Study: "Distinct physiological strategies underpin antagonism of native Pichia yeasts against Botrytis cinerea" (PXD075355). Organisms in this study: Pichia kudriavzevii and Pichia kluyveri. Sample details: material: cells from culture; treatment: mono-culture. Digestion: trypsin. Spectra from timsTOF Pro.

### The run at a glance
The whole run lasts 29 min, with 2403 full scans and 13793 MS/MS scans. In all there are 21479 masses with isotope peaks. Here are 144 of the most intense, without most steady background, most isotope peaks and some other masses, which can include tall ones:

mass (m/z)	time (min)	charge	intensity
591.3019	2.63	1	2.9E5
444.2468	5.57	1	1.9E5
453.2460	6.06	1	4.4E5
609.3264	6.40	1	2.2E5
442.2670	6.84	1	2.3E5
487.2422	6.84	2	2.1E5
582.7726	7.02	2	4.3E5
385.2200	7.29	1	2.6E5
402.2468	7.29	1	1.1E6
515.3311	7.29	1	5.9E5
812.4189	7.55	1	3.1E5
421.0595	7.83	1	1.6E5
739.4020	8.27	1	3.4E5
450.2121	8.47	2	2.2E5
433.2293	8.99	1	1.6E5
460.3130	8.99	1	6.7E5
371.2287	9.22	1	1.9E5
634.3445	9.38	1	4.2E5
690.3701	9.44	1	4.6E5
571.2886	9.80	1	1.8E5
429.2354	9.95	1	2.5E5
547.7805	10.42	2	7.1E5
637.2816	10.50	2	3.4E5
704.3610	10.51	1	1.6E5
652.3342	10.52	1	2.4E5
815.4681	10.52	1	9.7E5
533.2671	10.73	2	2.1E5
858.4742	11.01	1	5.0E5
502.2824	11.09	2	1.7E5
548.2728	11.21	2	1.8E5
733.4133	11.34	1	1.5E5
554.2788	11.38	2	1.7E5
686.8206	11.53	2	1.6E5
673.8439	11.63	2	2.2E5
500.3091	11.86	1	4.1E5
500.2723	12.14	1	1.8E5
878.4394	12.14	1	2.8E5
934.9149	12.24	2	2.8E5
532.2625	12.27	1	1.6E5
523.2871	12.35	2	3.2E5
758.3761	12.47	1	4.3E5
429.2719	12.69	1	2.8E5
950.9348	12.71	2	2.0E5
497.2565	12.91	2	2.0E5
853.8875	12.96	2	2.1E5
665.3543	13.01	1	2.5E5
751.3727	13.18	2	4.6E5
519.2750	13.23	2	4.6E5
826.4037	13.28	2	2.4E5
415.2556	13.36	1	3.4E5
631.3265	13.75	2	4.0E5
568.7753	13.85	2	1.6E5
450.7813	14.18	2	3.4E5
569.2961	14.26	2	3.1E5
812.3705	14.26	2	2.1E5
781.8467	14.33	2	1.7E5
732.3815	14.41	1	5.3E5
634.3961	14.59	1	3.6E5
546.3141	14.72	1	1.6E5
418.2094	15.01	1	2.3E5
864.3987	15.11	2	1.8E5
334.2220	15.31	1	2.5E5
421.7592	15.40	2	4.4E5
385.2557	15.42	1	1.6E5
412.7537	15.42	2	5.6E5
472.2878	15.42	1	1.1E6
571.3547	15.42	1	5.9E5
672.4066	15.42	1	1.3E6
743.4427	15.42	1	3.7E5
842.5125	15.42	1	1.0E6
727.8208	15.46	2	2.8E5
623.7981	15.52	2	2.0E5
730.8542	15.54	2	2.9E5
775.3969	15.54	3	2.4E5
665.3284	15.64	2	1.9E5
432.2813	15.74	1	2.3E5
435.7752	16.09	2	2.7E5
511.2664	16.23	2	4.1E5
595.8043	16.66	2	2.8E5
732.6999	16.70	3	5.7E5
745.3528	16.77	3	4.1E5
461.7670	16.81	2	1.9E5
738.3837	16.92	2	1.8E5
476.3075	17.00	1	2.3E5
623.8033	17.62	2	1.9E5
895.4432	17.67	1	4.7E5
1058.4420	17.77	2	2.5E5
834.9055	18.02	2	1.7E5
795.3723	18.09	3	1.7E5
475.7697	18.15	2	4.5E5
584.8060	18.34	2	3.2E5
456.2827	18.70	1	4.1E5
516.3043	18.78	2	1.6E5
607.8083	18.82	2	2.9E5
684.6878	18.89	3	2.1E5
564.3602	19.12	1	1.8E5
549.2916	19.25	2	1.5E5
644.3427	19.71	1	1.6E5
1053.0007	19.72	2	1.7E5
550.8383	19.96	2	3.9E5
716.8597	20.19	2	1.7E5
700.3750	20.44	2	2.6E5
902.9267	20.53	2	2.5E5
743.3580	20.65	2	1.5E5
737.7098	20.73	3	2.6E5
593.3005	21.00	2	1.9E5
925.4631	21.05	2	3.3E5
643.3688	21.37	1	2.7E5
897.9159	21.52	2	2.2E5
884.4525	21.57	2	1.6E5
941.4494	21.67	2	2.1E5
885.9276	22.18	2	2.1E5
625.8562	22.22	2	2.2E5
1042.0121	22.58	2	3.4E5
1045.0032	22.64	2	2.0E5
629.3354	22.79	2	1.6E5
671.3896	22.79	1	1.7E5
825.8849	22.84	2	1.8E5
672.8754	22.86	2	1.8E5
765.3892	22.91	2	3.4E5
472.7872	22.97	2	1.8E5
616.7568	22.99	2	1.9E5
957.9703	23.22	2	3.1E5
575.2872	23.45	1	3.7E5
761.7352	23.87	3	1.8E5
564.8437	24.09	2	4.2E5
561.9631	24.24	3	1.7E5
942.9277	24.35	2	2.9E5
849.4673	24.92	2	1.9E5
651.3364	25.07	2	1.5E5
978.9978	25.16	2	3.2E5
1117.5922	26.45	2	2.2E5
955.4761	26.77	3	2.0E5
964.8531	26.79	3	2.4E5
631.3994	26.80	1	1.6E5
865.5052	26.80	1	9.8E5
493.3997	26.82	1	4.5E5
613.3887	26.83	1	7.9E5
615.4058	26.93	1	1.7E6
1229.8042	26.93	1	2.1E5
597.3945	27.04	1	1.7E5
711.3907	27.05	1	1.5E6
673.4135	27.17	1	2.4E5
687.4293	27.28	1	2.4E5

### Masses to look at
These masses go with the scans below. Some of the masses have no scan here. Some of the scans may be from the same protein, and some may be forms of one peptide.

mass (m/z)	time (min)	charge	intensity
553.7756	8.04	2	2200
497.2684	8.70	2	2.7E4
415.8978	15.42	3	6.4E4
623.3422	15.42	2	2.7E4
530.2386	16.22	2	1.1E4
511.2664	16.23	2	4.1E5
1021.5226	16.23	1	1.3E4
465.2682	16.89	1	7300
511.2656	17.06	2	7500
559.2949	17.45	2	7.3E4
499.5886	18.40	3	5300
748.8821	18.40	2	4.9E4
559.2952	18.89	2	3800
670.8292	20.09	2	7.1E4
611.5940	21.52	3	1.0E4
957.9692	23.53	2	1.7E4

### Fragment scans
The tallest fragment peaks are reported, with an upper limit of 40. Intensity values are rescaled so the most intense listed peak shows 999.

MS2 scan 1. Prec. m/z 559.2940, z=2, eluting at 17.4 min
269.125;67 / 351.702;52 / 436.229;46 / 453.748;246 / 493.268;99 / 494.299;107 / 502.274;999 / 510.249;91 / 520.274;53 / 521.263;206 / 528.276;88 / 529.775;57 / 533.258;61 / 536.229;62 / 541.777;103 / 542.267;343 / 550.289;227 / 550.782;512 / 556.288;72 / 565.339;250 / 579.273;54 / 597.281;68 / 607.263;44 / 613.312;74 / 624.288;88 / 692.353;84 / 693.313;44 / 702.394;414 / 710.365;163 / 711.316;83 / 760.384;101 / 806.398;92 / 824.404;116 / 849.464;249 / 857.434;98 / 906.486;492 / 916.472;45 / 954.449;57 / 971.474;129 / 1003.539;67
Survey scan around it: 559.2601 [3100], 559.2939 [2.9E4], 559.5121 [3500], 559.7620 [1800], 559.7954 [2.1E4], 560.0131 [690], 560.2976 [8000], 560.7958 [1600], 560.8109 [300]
Labelled peaks: y4 = 494.299, y5 +A = 565.339, y6 +H = 702.394, y6^2 = 351.702, y7 +F = 849.464, y8 +G = 906.486, y8^2 = 453.748, y9 +P = 1003.539, y9^2 = 502.274, b3 +NPG = 269.125, b6 +FHA = 624.288, b7 +S = 711.316, b8 +L = 824.404, b9 +F = 971.474, y9-H2O^2 = 493.268, b5-NH3 = 536.229, b6-NH3 = 607.263, b7-H2O = 693.313, b8-H2O = 806.398, b9-NH3 = 954.449, precursor-H2O^2 = 550.289, precursor-NH3^2 = 550.782, internal-PGFHA = 510.249, internal-PGFHAS = 597.281
Proposed sequence: NPGFHASLFK
How sure: almost certain
Not ruled out: -
Source protein: Flocculation protein FLO10 (BOH78_1207, A0A1V2LS79)

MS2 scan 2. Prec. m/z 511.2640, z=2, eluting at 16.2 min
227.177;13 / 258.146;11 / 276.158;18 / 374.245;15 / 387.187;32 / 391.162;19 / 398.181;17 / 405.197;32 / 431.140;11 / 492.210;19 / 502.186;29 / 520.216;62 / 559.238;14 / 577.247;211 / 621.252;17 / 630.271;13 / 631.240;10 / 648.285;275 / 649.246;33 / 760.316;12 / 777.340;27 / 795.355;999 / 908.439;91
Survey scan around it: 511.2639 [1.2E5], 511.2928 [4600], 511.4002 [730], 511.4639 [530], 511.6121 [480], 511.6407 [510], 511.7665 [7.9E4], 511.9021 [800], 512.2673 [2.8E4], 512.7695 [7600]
Labelled peaks: y2 +EK = 276.158, y3 +E = 405.197, y5 +GD = 577.247, y6 +A = 648.285, y7 +F = 795.355, y7^2 = 398.181, y8 +I = 908.439, b2 +LI = 227.177, b3 +F = 374.245, y2-H2O = 258.146, y3-H2O = 387.187, y5-H2O = 559.238, y6-H2O = 630.271, y7-H2O = 777.340, internal-FAGD = 391.162, internal-GDEE = 431.140
Proposed sequence: LIFAGDEEK
How sure: almost certain
Not ruled out: -
Source protein: Flocculation protein FLO10 (BOH78_1207, A0A1V2LS79)

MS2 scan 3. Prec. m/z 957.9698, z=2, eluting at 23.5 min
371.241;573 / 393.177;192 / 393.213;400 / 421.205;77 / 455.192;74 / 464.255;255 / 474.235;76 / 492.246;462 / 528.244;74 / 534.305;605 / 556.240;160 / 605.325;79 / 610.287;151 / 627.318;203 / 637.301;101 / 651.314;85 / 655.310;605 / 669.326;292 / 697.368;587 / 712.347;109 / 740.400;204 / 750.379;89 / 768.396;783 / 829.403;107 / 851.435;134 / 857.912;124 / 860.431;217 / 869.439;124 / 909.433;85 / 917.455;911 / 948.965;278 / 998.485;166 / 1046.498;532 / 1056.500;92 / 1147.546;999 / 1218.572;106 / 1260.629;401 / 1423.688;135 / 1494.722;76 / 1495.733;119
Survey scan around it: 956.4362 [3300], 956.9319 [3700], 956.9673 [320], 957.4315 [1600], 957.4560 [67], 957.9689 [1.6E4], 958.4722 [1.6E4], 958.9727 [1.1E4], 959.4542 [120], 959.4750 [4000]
Labelled peaks: y3 +PVR = 371.241, y4 +Y = 534.305, y5 +Y = 697.368, y6 +Y = 860.431, y7 +G = 917.455, y8 +E = 1046.498, y9 +T = 1147.546, y10 +L = 1260.629, y11 +Y = 1423.688, y11^2 = 712.347, y12 +A = 1494.722, y13^2 +Y = 829.403, y14^2 +G = 857.912, b4 = 421.205, b5 +A = 492.246, b6 +Y = 655.310, b7 +L = 768.396, b8 +T = 869.439, b9 +E = 998.485, b11 +GY = 1218.572, b5-H2O = 474.235, b6-H2O = 637.301, b7-H2O = 750.379, b8-H2O = 851.435, a4 = 393.213, a5 = 464.255, a6 = 627.318, a7 = 740.400, precursor-H2O^2 = 948.965, internal-TGYA = 393.177, internal-GYAY = 455.192, y12 isotope = 1495.733
Proposed sequence: VTGYAYLTEGYYYPVR
How sure: almost certain
Not ruled out: -
Source protein: Flocculation protein FLO10 (BOH78_1207, A0A1V2LS79)

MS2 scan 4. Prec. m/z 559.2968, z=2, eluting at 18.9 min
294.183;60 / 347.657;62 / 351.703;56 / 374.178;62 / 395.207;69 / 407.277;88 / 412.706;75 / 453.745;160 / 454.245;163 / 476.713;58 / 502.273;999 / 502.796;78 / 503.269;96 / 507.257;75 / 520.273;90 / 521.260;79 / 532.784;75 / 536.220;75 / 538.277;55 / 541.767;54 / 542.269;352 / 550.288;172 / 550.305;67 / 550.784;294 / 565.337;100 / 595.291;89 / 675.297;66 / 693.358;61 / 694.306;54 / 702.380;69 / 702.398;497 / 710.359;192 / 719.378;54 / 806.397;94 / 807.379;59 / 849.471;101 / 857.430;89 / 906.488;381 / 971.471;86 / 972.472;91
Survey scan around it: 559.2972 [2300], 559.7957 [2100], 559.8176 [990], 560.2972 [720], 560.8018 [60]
The same precursor as scan 1, but 2 min later. The peaks in common include that scan's b9, y5, y6, y6^2, y7, y8, y8^2 and y9^2.
Labelled peaks: y2 +FK = 294.183, y5 +ASL = 565.337, y6 +H = 702.398, y6^2 = 351.703, y7 +F = 849.471, y8 +G = 906.488, y8^2 = 453.745, y9^2 +P = 502.273, b8^2 = 412.706, b9 +F = 971.471, b5-NH3 = 536.220, b7-NH3 = 694.306, b7-NH3^2 = 347.657, b8-H2O = 806.397, b8-NH3 = 807.379, precursor-H2O^2 = 550.288, precursor-NH3^2 = 550.784, y8^2 isotope = 454.245, b9 isotope = 972.472
Proposed sequence: NPGFHASLFK
How sure: almost certain
Not ruled out: -
Source protein: Flocculation protein FLO10 (BOH78_1207, A0A1V2LS79)

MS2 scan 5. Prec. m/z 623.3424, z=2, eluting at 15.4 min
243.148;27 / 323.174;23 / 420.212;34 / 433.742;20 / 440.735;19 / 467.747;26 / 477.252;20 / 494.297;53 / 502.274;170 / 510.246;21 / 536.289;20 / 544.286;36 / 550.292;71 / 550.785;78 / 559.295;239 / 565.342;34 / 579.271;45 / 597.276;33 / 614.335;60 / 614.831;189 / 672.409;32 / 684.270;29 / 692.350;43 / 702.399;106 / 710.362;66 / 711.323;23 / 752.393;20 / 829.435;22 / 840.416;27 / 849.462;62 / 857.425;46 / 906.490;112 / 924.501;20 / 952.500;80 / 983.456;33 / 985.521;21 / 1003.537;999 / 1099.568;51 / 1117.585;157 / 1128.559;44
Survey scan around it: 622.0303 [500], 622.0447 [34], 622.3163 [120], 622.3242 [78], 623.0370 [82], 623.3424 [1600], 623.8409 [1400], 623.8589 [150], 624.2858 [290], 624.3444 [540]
Relative to scan 4, this peptide measures about 128.09 Da heavier. The peaks in common include scan 4's y5, y6, y7, y8 and y9^2. Shifted by that mass: scan 4's b9 to 1099.568 (b10 here).
Labelled peaks: y4 = 494.297, y5 +A = 565.342, y6 +H = 702.399, y7 +F = 849.462, y8 +G = 906.490, y9 +P = 1003.537, y9^2 = 502.274, y10 +N = 1117.585, y10^2 = 559.295, b2 +KN = 243.148, b5 +PGF = 544.286, b7 +HA = 752.393, b8^2 +S = 420.212, b9 +L = 952.500, b10 +F = 1099.568, b10^2 = 550.292, y9-H2O = 985.521, y10-NH3^2 = 550.785, b3-NH3 = 323.174, b9-H2O^2 = 467.747, precursor-H2O^2 = 614.335, precursor-NH3^2 = 614.831, internal-PGFHA = 510.246
Proposed sequence: KNPGFHASLFK
How sure: almost certain
Not ruled out: -
Source protein: Flocculation protein FLO10 (BOH78_1207, A0A1V2LS79)

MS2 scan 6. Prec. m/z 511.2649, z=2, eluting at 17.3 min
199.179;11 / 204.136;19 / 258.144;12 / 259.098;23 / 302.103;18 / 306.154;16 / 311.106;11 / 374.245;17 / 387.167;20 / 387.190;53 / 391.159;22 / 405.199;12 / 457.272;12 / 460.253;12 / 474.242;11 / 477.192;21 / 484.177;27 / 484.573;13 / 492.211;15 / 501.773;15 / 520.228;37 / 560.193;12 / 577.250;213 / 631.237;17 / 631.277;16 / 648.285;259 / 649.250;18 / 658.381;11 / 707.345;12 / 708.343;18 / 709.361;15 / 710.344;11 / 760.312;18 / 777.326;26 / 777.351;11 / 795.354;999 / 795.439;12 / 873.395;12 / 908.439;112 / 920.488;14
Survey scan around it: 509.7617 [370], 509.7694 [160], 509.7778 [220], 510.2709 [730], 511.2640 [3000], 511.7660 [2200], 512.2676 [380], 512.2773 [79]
Same precursor as scan 2. Shared peaks include scan 2's b3, y3, y5, y6, y7 and y8.
Labelled peaks: y3 +EEK = 405.199, y4 +D = 520.228, y5 +G = 577.250, y6 +A = 648.285, y7 +F = 795.354, y8 +I = 908.439, b3 +LIF = 374.245, y2-H2O = 258.144, y3-H2O = 387.190, y7-H2O = 777.351, a2 = 199.179
Proposed sequence: LIFAGDEEK
How sure: almost certain
Not ruled out: -
Source protein: Flocculation protein FLO10 (BOH78_1207, A0A1V2LS79)

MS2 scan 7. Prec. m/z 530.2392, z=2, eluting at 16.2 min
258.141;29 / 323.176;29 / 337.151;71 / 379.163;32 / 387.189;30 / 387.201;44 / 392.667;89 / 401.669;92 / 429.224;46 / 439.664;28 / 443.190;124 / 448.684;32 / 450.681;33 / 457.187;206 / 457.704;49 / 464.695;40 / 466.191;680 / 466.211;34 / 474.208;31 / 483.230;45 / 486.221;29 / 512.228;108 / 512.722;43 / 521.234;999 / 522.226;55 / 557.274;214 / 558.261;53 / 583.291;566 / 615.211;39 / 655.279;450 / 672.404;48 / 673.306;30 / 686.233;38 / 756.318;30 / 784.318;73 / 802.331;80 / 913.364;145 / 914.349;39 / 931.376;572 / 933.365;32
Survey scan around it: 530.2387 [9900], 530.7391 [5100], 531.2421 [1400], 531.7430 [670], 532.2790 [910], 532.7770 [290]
Labelled peaks: y6 = 686.233, b6 = 655.279, b7 +E = 784.318, b8 +E = 913.364, y2-H2O = 258.141, y3-H2O = 387.189, y8-H2O^2 = 464.695, precursor-H2O^2 = 521.234
Proposed sequence: LIFAGDEEK + a calcium ion in place of two protons (+37.947 Da) (site open)
How sure: highly likely
Not ruled out: -
Source protein: Flocculation protein FLO10 (BOH78_1207, A0A1V2LS79)

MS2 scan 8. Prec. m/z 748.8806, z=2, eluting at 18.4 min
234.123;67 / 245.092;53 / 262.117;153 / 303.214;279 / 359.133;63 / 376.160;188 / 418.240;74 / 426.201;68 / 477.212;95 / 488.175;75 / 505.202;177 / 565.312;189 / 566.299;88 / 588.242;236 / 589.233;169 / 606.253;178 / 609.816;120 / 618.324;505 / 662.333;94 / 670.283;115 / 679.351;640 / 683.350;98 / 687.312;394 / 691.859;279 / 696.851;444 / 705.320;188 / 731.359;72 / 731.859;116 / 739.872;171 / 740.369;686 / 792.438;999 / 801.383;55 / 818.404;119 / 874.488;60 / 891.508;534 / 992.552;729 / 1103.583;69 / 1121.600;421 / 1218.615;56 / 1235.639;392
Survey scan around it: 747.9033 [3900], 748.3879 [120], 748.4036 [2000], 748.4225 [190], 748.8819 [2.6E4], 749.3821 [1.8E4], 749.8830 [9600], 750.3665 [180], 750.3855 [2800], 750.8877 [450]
Labelled peaks: y2 +KR = 303.214, y3 +D = 418.240, y4 +F = 565.312, y5 +N = 679.351, y6 +I = 792.438, y7 +V = 891.508, y8 +T = 992.552, y9 +E = 1121.600, y10 +N = 1235.639, y10^2 = 618.324, y11^2 +F = 691.859, b2 +NF = 262.117, b3 +N = 376.160, b4 +E = 505.202, b5 +T = 606.253, b6 +V = 705.320, b7 +I = 818.404, y5-NH3 = 662.333, y7-NH3 = 874.488, y9-H2O = 1103.583, y10-NH3 = 1218.615, y10-NH3^2 = 609.816, y11-NH3^2 = 683.350, b2-NH3 = 245.092, b3-NH3 = 359.133, b4-NH3 = 488.175, b5-H2O = 588.242, b5-NH3 = 589.233, b6-H2O = 687.312, b7-NH3 = 801.383, a2 = 234.123, a4 = 477.212, precursor-H2O^2 = 739.872, precursor-NH3^2 = 740.369
Proposed sequence: NFNETVINFDKR
How sure: almost certain
Not ruled out: -
Source protein: Flocculation protein FLO10 (BOH78_1207, A0A1V2LS79)

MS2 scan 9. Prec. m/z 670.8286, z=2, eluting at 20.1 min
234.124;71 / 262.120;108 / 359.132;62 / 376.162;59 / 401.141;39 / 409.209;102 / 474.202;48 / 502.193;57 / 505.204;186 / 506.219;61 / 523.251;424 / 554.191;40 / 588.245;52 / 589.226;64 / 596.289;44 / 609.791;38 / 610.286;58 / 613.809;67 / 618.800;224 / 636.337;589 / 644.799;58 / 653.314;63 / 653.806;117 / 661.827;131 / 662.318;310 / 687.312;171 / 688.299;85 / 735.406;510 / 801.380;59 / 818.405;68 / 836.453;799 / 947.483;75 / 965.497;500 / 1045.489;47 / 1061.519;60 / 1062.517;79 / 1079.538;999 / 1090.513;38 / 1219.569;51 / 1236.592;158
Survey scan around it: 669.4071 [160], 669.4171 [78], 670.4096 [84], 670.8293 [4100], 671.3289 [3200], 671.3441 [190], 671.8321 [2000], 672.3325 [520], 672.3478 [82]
Relative to scan 8, the neutral mass is about 156.10 Da lighter. The peaks in common include that scan's b2, b3, b4 and b7. Moved by the same mass: that scan's y4 to 409.209 (y3 here), y5 to 523.251 (y4 here), y6 to 636.337 (y5 here), y7 to 735.406 (y6 here), y8 to 836.453 (y7 here).
Labelled peaks: y3 +FDK = 409.209, y4 +N = 523.251, y5 +I = 636.337, y6 +V = 735.406, y7 +T = 836.453, y8 +E = 965.497, y9 +N = 1079.538, y10^2 +F = 613.809, b2 +NF = 262.120, b3 +N = 376.162, b4 +E = 505.204, b7 +TVI = 818.405, y8-H2O = 947.483, y9-NH3 = 1062.517, b3-NH3 = 359.132, b5-H2O = 588.245, b5-NH3 = 589.226, b6-H2O = 687.312, b6-NH3 = 688.299, b7-NH3 = 801.380, a2 = 234.124, precursor-H2O^2 = 661.827, precursor-NH3^2 = 662.318
Proposed sequence: NFNETVINFDK
How sure: almost certain
Not ruled out: -
Source protein: Flocculation protein FLO10 (BOH78_1207, A0A1V2LS79)

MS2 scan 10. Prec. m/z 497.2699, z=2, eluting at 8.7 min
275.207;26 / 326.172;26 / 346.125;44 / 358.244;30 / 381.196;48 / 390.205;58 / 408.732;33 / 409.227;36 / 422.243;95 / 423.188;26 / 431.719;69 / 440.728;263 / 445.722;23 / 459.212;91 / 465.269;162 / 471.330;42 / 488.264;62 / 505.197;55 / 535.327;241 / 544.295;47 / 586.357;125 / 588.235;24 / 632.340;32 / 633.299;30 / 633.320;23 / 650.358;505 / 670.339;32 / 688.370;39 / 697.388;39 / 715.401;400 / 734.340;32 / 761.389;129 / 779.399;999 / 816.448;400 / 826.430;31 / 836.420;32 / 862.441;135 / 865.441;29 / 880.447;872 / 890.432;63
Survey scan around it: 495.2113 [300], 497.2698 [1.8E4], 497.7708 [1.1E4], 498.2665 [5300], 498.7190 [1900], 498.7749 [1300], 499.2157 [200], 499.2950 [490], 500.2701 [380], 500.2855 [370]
Labelled peaks: y2 +KK = 275.207, y3 +M[Oxidation] = 422.243, y4 +L = 535.327, y5 +D = 650.358, y6 +E = 779.399, y6^2 = 390.205, y7 +T = 880.447, y7^2 = 440.728, b4 = 459.212, y3-CH4SO = 358.244, y4-CH4SO = 471.330, y5-CH4SO = 586.357, y5-H2O = 632.340, y5-NH3 = 633.320, y6-CH4SO = 715.401, y6-H2O = 761.389, y6-H2O^2 = 381.196, y7-CH4SO = 816.448, y7-H2O = 862.441, y7-H2O^2 = 431.719, b3-H2O = 326.172, precursor-CH4SO^2 = 465.269, precursor-H2O^2 = 488.264, internal-TED = 346.125, internal-EDLM[Oxidation] = 505.197
Proposed sequence: LTEDLM[Oxidation]KK
How sure: highly likely
Not ruled out: -
Source protein: Flocculation protein FLO10 (BOH78_1207, A0A1V2LS79)

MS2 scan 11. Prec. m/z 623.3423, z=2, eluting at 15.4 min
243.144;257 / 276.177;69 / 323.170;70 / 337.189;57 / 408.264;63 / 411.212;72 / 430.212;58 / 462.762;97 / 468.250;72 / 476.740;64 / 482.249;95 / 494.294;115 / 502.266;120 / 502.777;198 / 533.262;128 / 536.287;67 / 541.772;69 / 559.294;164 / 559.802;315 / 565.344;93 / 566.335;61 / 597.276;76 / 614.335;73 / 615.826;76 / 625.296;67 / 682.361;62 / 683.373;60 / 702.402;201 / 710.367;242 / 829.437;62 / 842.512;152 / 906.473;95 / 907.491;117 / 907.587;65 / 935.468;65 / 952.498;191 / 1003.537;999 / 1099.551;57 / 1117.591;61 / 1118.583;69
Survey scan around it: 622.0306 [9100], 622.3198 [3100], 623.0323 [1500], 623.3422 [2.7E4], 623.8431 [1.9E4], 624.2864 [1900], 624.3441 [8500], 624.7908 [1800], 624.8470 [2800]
Same precursor as scan 5 and at about the same time. Shared peaks include that scan's y4, y5, y6, y8, y9, y9^2, y10 and y10^2.
Labelled peaks: y4 = 494.294, y5 +A = 565.344, y6 +H = 702.402, y8 +GF = 906.473, y9 +P = 1003.537, y9^2 = 502.266, y10 +N = 1117.591, y10^2 = 559.294, b2 +KN = 243.144, b9 = 952.498, b10 +F = 1099.551, b3-NH3 = 323.170, b8-H2O^2 = 411.212, b9-NH3 = 935.468, b10-NH3^2 = 541.772, precursor-H2O^2 = 614.335, internal-PGFHAS = 597.276
Proposed sequence: KNPGFHASLFK
How sure: almost certain
Not ruled out: -
Source protein: Flocculation protein FLO10 (BOH78_1207, A0A1V2LS79)

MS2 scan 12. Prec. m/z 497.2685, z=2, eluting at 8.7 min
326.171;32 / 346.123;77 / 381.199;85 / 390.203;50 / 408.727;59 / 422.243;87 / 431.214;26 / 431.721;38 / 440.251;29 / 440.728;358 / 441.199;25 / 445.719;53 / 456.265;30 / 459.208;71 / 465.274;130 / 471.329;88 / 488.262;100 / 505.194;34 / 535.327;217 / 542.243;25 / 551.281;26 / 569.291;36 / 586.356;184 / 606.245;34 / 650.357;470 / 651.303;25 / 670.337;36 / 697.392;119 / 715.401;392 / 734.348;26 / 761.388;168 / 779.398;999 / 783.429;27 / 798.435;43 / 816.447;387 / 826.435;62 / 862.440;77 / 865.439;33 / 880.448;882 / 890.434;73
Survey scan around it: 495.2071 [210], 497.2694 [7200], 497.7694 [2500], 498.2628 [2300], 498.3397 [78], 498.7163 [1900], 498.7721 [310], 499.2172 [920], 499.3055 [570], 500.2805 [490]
Same precursor as scan 10 and at about the same time. Shared peaks include that scan's b4, y3, y4, y5, y6, y6^2, y7 and y7^2.
Labelled peaks: y3 +M[Oxidation]KK = 422.243, y4 +L = 535.327, y5 +D = 650.357, y6 +E = 779.398, y6^2 = 390.203, y7 +T = 880.448, y7^2 = 440.728, b4 = 459.208, y4-CH4SO = 471.329, y5-CH4SO = 586.356, y6-CH4SO = 715.401, y6-H2O = 761.388, y6-H2O^2 = 381.199, y7-CH4SO = 816.447, y7-H2O = 862.440, y7-CH4SO^2 = 408.727, y7-H2O^2 = 431.721, b3-H2O = 326.171, b4-H2O = 441.199, b7-CH4SO = 783.429, a4 = 431.214, precursor-H2O^2 = 488.262, internal-TED = 346.123, internal-EDLM[Oxidation] = 505.194
Proposed sequence: LTEDLM[Oxidation]KK
How sure: highly likely
Not ruled out: -
Source protein: Flocculation protein FLO10 (BOH78_1207, A0A1V2LS79)

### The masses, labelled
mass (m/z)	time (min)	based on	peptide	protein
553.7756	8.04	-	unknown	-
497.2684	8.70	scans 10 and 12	LTEDLM[Oxidation]KK	Flocculation protein FLO10 (A0A1V2LS79)
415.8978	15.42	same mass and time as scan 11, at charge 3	KNPGFHASLFK	Flocculation protein FLO10 (A0A1V2LS79)
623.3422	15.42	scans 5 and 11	KNPGFHASLFK	Flocculation protein FLO10 (A0A1V2LS79)
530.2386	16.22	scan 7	LIFAGDEEK with a calcium ion in place of two protons (+37.947 Da); the site is not settled	Flocculation protein FLO10 (A0A1V2LS79)
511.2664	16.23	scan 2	LIFAGDEEK	Flocculation protein FLO10 (A0A1V2LS79)
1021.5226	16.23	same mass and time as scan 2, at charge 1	LIFAGDEEK	Flocculation protein FLO10 (A0A1V2LS79)
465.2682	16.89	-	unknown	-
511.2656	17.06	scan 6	LIFAGDEEK	Flocculation protein FLO10 (A0A1V2LS79)
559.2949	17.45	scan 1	NPGFHASLFK	Flocculation protein FLO10 (A0A1V2LS79)
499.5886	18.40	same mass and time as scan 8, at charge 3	NFNETVINFDKR	Flocculation protein FLO10 (A0A1V2LS79)
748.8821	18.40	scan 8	NFNETVINFDKR	Flocculation protein FLO10 (A0A1V2LS79)
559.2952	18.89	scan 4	NPGFHASLFK	Flocculation protein FLO10 (A0A1V2LS79)
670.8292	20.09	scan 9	NFNETVINFDK	Flocculation protein FLO10 (A0A1V2LS79)
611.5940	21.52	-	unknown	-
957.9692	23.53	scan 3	VTGYAYLTEGYYYPVR	Flocculation protein FLO10 (A0A1V2LS79)

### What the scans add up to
- Scans 1, 2, 3, 4, 5, 6, 7, 8, 9, 10, 11 and 12: 7 peptides of Flocculation protein FLO10 (BOH78_1207, A0A1V2LS79). These scans cover residues 212-223, 346-363 and 474-498 of its 693 residues.